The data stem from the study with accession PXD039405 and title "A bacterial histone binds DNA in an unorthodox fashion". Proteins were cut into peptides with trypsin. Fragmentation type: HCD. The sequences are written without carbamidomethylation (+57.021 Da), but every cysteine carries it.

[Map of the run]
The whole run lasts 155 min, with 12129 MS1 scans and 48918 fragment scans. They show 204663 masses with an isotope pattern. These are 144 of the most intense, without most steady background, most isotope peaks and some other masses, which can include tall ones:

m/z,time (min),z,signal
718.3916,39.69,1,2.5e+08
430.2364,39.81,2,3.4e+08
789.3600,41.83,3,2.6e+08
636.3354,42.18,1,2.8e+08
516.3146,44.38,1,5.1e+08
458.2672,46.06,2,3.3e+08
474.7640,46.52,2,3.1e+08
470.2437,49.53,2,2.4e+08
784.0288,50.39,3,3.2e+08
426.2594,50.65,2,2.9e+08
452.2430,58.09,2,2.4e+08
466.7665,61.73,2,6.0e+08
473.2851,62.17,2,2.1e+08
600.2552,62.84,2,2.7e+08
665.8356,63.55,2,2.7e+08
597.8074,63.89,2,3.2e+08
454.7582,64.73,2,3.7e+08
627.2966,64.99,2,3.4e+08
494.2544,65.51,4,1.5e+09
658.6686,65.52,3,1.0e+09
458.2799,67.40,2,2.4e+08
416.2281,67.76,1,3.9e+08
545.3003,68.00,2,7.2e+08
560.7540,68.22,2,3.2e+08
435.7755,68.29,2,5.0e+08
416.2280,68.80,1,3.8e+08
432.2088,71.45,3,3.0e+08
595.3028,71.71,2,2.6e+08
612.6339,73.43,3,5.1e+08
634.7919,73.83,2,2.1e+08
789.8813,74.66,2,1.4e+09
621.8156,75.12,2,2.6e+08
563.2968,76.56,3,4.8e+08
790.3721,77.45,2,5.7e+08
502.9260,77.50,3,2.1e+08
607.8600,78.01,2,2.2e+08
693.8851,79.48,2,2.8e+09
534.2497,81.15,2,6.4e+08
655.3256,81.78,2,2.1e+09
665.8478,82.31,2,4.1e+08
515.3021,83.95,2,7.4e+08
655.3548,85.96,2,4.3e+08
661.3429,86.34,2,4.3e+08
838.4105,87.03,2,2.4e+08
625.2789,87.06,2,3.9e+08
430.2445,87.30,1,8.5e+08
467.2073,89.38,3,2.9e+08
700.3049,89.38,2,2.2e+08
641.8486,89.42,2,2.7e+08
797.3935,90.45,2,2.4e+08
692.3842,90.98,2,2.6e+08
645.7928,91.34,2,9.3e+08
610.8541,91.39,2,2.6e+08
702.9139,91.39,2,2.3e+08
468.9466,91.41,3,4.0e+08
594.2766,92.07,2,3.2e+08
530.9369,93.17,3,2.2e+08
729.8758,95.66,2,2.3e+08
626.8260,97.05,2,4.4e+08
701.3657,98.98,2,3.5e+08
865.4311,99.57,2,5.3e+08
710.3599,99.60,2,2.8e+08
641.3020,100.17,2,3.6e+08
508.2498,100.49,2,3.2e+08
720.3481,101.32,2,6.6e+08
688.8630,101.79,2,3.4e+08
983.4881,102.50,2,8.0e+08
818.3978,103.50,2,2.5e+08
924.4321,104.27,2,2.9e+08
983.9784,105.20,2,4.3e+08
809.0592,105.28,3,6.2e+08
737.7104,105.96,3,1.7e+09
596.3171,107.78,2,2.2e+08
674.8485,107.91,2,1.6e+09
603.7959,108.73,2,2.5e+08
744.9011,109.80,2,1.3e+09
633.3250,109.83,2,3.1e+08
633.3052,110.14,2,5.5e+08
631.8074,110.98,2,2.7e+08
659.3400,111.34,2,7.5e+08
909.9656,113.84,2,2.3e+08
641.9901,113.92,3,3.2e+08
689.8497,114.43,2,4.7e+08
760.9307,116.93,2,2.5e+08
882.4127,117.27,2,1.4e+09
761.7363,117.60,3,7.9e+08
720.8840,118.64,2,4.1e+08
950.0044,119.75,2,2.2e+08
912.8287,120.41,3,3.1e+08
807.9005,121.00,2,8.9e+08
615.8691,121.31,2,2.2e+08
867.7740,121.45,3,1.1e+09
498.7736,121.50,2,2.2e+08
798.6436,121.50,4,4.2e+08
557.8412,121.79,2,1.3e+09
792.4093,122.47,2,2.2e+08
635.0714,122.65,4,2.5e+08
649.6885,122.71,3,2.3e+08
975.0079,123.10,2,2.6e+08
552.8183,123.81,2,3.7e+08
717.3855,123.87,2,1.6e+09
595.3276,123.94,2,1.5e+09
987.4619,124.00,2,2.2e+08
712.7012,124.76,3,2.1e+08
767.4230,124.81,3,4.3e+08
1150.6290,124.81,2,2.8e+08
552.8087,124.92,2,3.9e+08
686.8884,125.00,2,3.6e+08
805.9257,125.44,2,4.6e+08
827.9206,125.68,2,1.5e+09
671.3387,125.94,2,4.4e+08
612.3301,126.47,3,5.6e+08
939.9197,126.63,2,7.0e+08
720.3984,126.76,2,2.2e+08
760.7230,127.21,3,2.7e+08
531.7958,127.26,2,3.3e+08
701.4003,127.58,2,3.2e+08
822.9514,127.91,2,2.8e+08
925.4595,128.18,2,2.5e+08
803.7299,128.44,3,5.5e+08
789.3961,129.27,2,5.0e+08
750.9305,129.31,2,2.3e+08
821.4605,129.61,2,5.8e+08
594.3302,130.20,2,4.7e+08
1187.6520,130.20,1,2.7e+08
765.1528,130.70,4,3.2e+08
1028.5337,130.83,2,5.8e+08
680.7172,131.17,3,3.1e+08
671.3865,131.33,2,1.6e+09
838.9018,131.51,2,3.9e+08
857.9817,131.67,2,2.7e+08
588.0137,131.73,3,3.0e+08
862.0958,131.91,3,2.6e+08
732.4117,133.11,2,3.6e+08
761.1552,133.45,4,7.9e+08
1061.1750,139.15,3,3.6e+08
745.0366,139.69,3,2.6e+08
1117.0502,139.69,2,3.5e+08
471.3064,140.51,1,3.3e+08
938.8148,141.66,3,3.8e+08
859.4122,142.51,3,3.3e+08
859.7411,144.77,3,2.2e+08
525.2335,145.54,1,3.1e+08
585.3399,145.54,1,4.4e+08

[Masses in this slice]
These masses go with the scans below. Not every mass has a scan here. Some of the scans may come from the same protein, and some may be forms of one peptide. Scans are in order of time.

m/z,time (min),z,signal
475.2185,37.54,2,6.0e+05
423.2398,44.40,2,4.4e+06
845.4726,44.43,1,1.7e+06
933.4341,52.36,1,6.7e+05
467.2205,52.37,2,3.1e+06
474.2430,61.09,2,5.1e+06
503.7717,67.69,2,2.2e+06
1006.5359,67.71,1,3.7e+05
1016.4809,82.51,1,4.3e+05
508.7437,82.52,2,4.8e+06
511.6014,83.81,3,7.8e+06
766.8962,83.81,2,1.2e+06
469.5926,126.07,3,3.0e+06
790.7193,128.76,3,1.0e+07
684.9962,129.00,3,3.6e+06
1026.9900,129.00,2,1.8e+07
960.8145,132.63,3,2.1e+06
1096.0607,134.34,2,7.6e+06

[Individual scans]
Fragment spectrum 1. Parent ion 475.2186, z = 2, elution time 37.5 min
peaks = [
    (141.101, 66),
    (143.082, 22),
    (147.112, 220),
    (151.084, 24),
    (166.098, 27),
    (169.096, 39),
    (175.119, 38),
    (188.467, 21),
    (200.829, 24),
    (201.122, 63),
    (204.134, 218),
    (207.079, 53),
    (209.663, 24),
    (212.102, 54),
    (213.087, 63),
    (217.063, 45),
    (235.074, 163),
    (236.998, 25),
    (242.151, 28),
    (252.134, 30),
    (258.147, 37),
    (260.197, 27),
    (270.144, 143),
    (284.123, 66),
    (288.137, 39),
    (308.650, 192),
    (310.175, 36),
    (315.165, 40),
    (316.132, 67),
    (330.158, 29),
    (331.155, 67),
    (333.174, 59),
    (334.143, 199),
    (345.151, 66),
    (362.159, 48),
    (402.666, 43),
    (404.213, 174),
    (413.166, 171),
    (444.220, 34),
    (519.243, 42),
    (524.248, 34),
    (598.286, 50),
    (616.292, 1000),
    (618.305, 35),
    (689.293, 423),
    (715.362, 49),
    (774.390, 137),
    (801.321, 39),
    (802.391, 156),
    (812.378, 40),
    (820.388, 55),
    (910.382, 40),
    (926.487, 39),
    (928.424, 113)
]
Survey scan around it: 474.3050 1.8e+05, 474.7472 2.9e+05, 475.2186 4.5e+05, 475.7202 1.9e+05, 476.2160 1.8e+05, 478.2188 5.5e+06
Fragment assignments:
147.112 → y1
204.134 → y2
333.174 → y3
404.213 → y4
519.243 → y5
616.292 → y6
308.650 → y6++
715.362 → y7
802.391 → y8
235.074 → b2
334.143 → b3
315.165 → y3-H2O
598.286 → y6-H2O
217.063 → b2-H2O
270.144 → b3-CH4SO
316.132 → b3-H2O
207.079 → a2
213.087 → internal PD
284.123 → internal PDA
413.166 → internal PDAE
Top candidate: M[+15.9949]SVPDAEGK
Posterior probability: 0.99

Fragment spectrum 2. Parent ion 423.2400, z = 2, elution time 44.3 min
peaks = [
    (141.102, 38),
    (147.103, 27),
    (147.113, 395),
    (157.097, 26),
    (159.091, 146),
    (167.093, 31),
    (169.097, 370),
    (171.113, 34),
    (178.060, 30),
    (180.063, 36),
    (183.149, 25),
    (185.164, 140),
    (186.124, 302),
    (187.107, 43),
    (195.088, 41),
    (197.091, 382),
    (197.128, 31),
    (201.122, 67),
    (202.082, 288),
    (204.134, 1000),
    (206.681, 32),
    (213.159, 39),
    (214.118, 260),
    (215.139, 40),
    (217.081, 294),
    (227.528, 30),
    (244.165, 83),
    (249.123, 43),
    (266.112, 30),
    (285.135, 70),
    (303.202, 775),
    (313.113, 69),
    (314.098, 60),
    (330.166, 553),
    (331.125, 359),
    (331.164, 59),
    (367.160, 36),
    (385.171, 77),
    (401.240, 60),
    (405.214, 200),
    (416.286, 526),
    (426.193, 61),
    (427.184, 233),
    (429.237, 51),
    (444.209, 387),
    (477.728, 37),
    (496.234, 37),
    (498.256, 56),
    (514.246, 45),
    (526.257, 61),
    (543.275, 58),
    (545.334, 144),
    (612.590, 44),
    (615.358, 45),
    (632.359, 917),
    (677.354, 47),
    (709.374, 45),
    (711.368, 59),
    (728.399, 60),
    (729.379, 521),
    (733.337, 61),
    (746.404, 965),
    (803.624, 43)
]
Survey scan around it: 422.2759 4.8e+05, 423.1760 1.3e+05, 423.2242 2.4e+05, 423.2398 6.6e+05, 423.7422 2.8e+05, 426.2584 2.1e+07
Fragment assignments:
147.113 → y1
204.134 → y2
303.202 → y3
416.286 → y4
545.334 → y5
632.359 → y6
746.404 → y7
214.118 → b2
543.275 → b5
187.107 → y2-NH3
728.399 → y7-H2O
729.379 → y7-NH3
197.091 → b2-NH3
186.124 → a2
157.097 → internal VG
185.164 → internal LV-CO
202.082 → internal NS
213.159 → internal LV
217.081 → internal SE
313.113 → internal NSE-H2O
330.166 → internal SEL
331.125 → internal NSE
429.237 → internal SELV
444.209 → internal NSEL
Top candidate: VNSELVGK
Posterior probability: 0.99

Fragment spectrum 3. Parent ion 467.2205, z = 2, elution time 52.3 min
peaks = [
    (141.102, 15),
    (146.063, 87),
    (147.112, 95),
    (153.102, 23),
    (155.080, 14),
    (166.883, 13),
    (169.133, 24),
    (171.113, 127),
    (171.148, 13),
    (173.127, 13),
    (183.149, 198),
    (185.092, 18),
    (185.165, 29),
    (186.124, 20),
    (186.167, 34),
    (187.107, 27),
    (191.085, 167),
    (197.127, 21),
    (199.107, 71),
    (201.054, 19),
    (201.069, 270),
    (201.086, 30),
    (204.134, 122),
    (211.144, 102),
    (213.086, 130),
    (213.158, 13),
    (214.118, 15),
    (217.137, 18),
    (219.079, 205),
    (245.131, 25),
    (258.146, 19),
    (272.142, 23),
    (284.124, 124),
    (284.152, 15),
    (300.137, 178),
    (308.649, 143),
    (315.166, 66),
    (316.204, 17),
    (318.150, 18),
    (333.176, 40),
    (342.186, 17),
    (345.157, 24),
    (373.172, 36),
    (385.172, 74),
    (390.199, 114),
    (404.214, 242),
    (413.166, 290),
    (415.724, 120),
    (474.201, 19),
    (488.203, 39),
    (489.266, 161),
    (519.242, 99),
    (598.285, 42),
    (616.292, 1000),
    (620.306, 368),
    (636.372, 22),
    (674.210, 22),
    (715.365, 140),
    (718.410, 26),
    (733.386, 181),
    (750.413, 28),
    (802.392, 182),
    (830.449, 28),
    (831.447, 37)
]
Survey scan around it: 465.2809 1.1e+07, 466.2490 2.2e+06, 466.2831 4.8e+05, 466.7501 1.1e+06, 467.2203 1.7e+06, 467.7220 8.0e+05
Relative to scan 1, the neutral mass is about 16.00 Da lighter. Shared peaks include that scan's y2, y3, y4, y5, y6, y6++, y7 and y8. Moved by the same mass: scan 1's b2 to 219.079, b3 to 318.150.
Fragment assignments:
147.112 → y1
204.134 → y2
333.176 → y3
404.214 → y4
519.242 → y5
616.292 → y6
308.649 → y6++
715.365 → y7
802.392 → y8
219.079 → b2
318.150 → b3
186.124 → y2-H2O
187.107 → y2-NH3
315.166 → y3-H2O
598.285 → y6-H2O
201.069 → b2-H2O
300.137 → b3-H2O
191.085 → a2
169.133 → internal VP-CO
185.092 → internal PD-CO
197.127 → internal VP
201.086 → internal AE
213.086 → internal PD
284.124 → internal PDA
413.166 → internal PDAE
Top candidate: MSVPDAEGK
Posterior probability: 0.99

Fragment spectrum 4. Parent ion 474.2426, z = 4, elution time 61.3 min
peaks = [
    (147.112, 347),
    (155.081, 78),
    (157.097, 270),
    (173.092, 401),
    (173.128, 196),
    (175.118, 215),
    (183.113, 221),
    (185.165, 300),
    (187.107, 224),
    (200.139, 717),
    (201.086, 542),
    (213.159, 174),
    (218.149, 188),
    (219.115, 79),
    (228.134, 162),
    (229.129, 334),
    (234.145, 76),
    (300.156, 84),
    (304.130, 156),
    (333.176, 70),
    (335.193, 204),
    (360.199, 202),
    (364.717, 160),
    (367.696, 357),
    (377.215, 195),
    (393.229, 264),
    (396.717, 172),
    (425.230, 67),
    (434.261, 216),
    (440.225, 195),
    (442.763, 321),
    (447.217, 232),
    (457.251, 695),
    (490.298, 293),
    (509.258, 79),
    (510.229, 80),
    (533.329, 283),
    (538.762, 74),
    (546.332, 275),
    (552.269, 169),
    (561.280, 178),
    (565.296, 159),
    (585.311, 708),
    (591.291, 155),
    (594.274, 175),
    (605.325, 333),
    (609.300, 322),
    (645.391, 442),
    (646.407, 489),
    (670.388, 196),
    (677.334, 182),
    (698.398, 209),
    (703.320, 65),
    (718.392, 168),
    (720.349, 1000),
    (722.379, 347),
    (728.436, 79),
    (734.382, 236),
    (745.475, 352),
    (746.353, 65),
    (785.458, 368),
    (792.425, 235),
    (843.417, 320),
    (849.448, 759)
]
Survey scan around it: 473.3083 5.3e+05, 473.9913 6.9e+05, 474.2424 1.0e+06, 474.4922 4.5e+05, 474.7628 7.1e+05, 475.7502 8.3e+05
Fragment assignments:
147.112 → y1
333.176 → y3
447.217 → y4
677.334 → y6
561.280 → y10++
552.269 → b10++
157.097 → a2
Top candidate: SPNQVFVHGHLMVNGEK via the M+1 peak
Posterior probability: 0.60

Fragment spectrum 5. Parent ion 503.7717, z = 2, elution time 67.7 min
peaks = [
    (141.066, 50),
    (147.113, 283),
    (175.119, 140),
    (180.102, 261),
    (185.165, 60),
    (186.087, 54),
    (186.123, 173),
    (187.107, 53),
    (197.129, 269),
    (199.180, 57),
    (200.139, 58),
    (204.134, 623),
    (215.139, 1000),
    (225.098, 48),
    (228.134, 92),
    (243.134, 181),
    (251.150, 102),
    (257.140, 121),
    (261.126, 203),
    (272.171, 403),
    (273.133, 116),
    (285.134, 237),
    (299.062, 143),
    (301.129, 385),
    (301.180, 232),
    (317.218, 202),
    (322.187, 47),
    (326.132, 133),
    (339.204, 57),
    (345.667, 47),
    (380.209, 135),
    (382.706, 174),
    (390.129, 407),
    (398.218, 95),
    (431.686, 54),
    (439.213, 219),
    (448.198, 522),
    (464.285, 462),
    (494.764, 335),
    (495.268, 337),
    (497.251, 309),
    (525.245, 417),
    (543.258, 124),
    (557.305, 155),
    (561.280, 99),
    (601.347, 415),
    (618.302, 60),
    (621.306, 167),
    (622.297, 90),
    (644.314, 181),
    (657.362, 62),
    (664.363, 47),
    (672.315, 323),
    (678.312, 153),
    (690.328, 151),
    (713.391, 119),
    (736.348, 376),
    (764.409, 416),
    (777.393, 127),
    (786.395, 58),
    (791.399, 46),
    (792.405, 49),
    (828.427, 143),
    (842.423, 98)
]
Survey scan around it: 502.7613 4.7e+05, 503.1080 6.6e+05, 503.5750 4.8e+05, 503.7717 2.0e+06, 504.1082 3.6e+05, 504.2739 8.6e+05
Fragment assignments:
147.113 → y1
204.134 → y2
317.218 → y3
464.285 → y4
601.347 → y5
301.180 → y5++
764.409 → y6
382.706 → y6++
243.134 → b2
543.258 → b4
690.328 → b5
345.667 → b5++
186.123 → y2-H2O
187.107 → y2-NH3
525.245 → b4-H2O
672.315 → b5-H2O
842.423 → b7-H2O
215.139 → a2
494.764 → precursor-H2O++
495.268 → precursor-NH3++
257.140 → internal HF-CO
273.133 → internal YH-CO
285.134 → internal HF
301.129 → internal YH
398.218 → internal HFI
448.198 → internal YHF
561.280 → internal IYHF
Top candidate: EIYHFIGK
Posterior probability: 0.99

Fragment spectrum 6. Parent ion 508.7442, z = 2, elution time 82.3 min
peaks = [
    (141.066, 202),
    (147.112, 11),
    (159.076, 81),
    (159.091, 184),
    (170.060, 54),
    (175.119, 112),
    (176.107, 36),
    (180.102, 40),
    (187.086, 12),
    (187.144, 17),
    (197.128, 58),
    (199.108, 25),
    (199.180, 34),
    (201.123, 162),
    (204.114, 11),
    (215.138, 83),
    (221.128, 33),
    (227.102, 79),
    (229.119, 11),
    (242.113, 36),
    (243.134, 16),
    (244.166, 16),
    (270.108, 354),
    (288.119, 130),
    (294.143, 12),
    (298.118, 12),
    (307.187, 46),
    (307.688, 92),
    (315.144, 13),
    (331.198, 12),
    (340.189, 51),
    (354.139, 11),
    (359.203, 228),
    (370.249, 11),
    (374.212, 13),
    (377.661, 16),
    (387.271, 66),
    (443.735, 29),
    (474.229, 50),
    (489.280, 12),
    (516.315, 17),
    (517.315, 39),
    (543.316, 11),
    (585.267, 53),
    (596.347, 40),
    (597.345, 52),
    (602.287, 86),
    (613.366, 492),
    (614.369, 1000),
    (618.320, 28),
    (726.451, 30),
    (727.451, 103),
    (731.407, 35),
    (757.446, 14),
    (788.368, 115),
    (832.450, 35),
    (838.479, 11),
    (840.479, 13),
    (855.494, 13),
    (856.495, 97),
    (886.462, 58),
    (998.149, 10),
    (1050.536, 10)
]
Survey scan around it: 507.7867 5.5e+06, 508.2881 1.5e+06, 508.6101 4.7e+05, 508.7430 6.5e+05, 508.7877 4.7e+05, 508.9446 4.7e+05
Fragment assignments:
175.119 → y1
359.203 → y3
474.229 → y4
602.287 → y5
788.368 → y6
229.119 → b2
585.267 → y5-NH3
201.123 → a2
159.091 → W immonium
Top candidate: DIWQDPSR
Posterior probability: 0.99

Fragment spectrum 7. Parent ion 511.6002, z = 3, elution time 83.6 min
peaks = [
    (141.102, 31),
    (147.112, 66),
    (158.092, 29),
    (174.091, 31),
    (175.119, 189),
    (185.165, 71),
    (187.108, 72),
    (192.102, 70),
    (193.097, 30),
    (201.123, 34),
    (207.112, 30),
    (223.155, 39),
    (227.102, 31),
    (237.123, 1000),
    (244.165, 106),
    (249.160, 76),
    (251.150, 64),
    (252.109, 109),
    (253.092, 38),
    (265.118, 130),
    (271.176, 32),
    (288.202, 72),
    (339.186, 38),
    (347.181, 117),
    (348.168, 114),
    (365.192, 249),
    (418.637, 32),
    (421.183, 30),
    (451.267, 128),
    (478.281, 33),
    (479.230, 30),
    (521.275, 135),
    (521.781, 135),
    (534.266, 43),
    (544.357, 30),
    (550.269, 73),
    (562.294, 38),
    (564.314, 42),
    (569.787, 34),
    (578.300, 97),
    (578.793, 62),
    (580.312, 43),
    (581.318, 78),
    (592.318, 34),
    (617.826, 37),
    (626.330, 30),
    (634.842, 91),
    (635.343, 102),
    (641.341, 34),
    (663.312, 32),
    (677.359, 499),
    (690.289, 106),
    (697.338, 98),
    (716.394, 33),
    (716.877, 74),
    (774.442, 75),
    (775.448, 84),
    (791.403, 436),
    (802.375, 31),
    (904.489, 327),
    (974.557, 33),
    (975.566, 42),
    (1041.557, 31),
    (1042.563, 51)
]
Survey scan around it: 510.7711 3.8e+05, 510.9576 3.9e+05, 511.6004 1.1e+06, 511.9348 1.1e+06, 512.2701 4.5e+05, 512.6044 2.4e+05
Fragment assignments:
175.119 → y1
288.202 → y2
451.267 → y3
580.312 → y4
677.359 → y5
339.186 → y5++
791.403 → y6
904.489 → y7
1041.557 → y8
521.275 → y8++
578.300 → y9++
634.842 → y10++
265.118 → b2
158.092 → y1-NH3
271.176 → y2-NH3
562.294 → y4-H2O
569.787 → y9-NH3++
626.330 → y10-NH3++
237.123 → a2
223.155 → internal HL-CO
227.102 → internal PE
251.150 → internal HL
252.109 → internal NH
365.192 → internal LNH
478.281 → internal LNHL
521.781 → y8++ M+1
635.343 → y10++ M+1
Top candidate: TYLNHLNPEYLR
Posterior probability: 0.99

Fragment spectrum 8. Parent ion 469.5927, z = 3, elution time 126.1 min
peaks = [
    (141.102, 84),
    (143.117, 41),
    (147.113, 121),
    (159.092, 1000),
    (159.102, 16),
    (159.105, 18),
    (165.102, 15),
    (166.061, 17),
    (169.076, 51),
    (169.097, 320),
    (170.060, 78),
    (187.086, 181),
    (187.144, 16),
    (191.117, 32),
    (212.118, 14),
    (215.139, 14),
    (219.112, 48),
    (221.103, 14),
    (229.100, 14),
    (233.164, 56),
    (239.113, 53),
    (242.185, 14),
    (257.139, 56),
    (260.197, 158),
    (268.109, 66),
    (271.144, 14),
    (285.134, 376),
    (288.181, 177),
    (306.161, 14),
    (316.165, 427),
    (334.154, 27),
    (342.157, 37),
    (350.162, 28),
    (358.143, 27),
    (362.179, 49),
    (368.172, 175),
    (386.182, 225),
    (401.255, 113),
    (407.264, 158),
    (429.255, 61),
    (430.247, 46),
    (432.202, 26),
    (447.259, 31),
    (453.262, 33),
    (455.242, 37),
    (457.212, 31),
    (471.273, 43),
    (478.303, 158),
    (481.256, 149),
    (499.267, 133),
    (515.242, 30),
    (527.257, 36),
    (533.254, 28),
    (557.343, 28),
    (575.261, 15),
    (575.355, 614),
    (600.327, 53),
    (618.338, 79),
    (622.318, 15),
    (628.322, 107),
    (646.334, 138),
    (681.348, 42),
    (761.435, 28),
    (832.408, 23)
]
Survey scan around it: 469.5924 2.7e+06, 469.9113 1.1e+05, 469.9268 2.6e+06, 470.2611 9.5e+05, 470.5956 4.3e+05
Fragment assignments:
147.113 → y1
260.197 → y2
407.264 → y3
478.303 → y4
575.355 → y5
288.181 → y5++
761.435 → y6
285.134 → b2
386.182 → b3
499.267 → b4
646.334 → b5
832.408 → b6
242.185 → y2-H2O
368.172 → b3-H2O
481.256 → b4-H2O
628.322 → b5-H2O
257.139 → a2
471.273 → a4
618.338 → a5
141.102 → internal PA-CO
169.097 → internal PA
187.144 → internal TI-CO
191.117 → internal AF-CO
215.139 → internal TI
219.112 → internal AF
221.103 → internal HT-H2O
239.113 → internal HT
306.161 → internal FW-CO
316.165 → internal PAF
334.154 → internal FW
159.092 → W immonium
Top candidate: FHTIFWPAFLK
Posterior probability: 0.99

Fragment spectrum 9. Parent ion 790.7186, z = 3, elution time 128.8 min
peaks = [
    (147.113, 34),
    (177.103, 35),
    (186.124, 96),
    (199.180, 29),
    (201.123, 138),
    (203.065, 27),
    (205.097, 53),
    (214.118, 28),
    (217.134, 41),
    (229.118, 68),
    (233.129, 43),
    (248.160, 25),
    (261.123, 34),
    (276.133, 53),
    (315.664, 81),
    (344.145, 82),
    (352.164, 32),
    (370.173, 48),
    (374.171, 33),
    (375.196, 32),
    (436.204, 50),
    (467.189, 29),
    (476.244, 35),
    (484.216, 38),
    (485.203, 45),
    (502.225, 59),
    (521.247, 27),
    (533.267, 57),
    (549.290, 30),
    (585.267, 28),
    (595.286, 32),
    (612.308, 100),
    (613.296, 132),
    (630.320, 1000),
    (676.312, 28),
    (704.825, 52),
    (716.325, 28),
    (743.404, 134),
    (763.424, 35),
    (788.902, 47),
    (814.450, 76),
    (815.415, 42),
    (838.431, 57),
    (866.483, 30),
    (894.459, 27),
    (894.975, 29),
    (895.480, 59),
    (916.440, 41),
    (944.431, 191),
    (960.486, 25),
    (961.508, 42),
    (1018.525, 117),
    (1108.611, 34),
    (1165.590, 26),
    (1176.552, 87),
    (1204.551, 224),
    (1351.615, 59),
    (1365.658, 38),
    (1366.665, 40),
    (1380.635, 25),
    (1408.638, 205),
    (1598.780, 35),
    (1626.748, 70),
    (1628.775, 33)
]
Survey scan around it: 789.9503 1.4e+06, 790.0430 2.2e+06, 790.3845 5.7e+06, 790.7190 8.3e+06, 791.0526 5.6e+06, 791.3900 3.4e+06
Fragment assignments:
147.113 → y1
375.196 → y3
476.244 → y4
533.267 → y5
630.320 → y6
315.664 → y6++
743.404 → y7
961.508 → y9
1018.525 → y10
1165.590 → y11
229.118 → b2
344.145 → b3
944.431 → b8
521.247 → b9++
1204.551 → b10
1351.615 → b11
676.312 → b11++
1408.638 → b12
704.825 → b12++
1626.748 → b14
612.308 → y6-H2O
613.296 → y6-NH3
201.123 → a2
916.440 → a8
1176.552 → a10
1380.635 → a12
177.103 → internal FG-CO
205.097 → internal FG
233.129 → internal PY-CO
261.123 → internal PY
276.133 → internal GFA
352.164 → internal FGF
370.173 → internal PGTN
484.216 → internal PGTNN
Top candidate: DLDISRDEPYFGFAIPGTNNK via the M+1 peak
Posterior probability: 0.99

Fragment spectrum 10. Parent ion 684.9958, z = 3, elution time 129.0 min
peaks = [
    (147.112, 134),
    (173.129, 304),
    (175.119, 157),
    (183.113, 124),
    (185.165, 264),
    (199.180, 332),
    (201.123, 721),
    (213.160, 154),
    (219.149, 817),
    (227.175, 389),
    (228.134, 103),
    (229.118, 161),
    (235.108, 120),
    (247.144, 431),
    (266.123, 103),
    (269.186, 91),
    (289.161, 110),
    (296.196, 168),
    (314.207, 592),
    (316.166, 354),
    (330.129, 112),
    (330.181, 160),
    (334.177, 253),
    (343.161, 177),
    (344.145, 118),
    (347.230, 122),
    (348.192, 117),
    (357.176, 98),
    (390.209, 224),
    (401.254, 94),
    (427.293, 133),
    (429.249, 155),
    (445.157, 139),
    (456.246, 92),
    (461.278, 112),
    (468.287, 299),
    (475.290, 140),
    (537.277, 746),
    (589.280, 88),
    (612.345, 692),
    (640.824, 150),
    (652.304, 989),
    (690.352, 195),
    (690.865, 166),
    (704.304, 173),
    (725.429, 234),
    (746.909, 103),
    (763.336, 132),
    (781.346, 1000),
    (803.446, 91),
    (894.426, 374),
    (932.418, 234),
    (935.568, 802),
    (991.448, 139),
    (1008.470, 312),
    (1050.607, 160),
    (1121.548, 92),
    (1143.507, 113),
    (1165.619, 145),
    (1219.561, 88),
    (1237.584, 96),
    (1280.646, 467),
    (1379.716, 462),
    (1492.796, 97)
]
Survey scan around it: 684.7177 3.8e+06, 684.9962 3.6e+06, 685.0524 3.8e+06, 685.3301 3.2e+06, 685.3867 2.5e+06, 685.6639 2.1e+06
Fragment assignments:
175.119 → y1
289.161 → y2
390.209 → y3
537.277 → y4
652.304 → y5
781.346 → y6
894.426 → y7
1008.470 → y8
1121.548 → y9
201.123 → b2
589.280 → b6
704.304 → b7
932.418 → b9
763.336 → y6-H2O
991.448 → y8-NH3
1219.561 → y10-NH3
183.113 → b2-H2O
357.176 → b4-H2O
456.246 → b5-H2O
173.129 → a2
330.129 → internal VDD
343.161 → internal DLN
344.145 → internal DDI
Top candidate: LSSSVDDIDLNLEDFTNR
Posterior probability: 0.99
Further peaks fit a co-eluting peptide: VFSLLIVDDDPLIHQSLK [z=3] - y1 147.112, b2 247.144, b3 334.177, y3 347.230, y4 475.290, y5 612.345, y6 725.429, y8 935.568, y10 1165.619, y11 1280.646, y12 1379.716, y13 1492.796

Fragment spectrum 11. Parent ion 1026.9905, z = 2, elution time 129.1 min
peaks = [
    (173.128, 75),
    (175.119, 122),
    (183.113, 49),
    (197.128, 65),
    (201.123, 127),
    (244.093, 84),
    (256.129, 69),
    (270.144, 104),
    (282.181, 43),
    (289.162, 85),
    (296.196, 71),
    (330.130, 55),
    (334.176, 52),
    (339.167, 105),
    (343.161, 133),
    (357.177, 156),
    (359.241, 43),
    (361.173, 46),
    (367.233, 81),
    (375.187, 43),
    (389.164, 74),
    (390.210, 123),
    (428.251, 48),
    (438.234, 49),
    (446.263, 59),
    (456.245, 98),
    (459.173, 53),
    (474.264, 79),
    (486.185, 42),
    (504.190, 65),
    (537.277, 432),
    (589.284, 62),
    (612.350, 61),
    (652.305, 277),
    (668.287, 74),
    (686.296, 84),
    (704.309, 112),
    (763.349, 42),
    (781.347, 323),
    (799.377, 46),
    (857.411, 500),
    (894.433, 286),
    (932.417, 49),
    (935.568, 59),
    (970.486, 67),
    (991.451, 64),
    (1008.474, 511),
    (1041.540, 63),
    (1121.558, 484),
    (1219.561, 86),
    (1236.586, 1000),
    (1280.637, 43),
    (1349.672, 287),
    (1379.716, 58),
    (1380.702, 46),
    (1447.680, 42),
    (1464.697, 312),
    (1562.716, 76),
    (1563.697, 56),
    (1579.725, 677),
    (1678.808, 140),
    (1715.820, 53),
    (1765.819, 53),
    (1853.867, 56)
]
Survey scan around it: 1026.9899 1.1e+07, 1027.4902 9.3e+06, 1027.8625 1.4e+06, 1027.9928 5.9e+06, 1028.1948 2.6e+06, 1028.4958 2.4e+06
The same neutral mass as scan 10, at another charge and at about the same time. Shared peaks include that scan's y2, y3, y4, y5, y6, y7, y8 and y9.
Fragment assignments:
175.119 → y1
289.162 → y2
390.210 → y3
537.277 → y4
652.305 → y5
781.347 → y6
894.433 → y7
1008.474 → y8
1121.558 → y9
1236.586 → y10
1349.672 → y11
1464.697 → y12
1579.725 → y13
1765.819 → y15
201.123 → b2
375.187 → b4
589.284 → b6
704.309 → b7
932.417 → b9
991.451 → y8-NH3
1219.561 → y10-NH3
1447.680 → y12-NH3
183.113 → b2-H2O
270.144 → b3-H2O
357.177 → b4-H2O
456.245 → b5-H2O
686.296 → b7-H2O
799.377 → b8-H2O
173.128 → a2
330.130 → internal VDD
343.161 → internal DLN
361.173 → internal SSSV
389.164 → internal SSVD
459.173 → internal DDID
Top candidate: LSSSVDDIDLNLEDFTNR
Posterior probability: 0.99

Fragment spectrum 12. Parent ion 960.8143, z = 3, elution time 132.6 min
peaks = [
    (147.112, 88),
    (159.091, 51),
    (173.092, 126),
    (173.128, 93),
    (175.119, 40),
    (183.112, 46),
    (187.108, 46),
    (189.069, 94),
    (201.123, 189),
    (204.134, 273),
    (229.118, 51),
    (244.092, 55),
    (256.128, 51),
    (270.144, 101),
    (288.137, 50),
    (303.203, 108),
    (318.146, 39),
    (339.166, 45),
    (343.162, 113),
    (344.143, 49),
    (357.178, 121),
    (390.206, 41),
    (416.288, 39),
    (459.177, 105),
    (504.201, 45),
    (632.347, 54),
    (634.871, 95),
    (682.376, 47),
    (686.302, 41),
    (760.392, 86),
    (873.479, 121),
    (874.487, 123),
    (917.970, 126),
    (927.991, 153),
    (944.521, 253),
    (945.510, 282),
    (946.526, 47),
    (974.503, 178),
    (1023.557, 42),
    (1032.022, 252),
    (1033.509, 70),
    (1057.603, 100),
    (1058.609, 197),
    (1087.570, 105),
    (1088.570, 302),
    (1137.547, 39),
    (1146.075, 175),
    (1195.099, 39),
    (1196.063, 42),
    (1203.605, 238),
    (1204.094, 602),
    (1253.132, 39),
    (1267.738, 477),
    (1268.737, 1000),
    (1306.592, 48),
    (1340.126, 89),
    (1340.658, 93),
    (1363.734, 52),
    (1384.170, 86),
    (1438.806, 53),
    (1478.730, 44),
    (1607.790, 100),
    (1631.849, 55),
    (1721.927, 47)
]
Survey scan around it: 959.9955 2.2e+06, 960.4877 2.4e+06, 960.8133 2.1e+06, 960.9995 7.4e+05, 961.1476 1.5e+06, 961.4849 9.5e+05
Fragment assignments:
147.112 → y1
204.134 → y2
303.203 → y3
416.288 → y4
1363.734 → y12
682.376 → y12++
1607.790 → y14
917.970 → y16++
974.503 → y17++
1032.022 → y18++
1088.570 → y19++
1146.075 → y20++
1203.605 → y21++
1253.132 → y22++
201.123 → b2
187.108 → y2-NH3
1137.547 → y20-NH3++
1195.099 → y21-NH3++
183.112 → b2-H2O
270.144 → b3-H2O
357.178 → b4-H2O
686.302 → b7-H2O
173.128 → a2
343.162 → internal DLN
344.143 → internal DDI
Top candidate: LSSSVDDIDLNLEDFTNRVNSELVGK via the M+1 peak
Posterior probability: 0.99

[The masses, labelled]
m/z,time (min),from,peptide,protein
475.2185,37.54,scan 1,M[+15.9949]SVPDAEGK,metG
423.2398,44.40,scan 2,VNSELVGK,metG
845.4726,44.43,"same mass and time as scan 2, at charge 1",VNSELVGK,metG
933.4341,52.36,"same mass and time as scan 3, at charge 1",MSVPDAEGK,metG
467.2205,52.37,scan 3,MSVPDAEGK,metG
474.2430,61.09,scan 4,SPNQVFVHGHLMVNGEK via the M+1 peak (uncertain),"metG, if the peptide is right"
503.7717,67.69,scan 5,EIYHFIGK,metG
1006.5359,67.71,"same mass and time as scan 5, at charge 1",EIYHFIGK,metG
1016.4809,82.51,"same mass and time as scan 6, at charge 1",DIWQDPSR,metG
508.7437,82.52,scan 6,DIWQDPSR,metG
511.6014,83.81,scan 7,TYLNHLNPEYLR,metG
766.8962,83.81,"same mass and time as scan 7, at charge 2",TYLNHLNPEYLR,metG
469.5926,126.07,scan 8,FHTIFWPAFLK,metG
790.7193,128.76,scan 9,DLDISRDEPYFGFAIPGTNNK via the M+1 peak,metG
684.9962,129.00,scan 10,LSSSVDDIDLNLEDFTNR,metG
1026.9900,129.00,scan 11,LSSSVDDIDLNLEDFTNR,metG
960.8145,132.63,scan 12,LSSSVDDIDLNLEDFTNRVNSELVGK via the M+1 peak,metG
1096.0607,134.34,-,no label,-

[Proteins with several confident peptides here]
- Scans 1, 2, 3, 5, 6, 7, 8, 9, 10, 11 and 12: 9 peptides of Methionine--tRNA ligase (metG, Q6MMA3). These scans cover residues 227-247, 277-292, 297-307, 342-353, 360-385 and 405-413 of its 687 residues. Scan 4 may belong here too.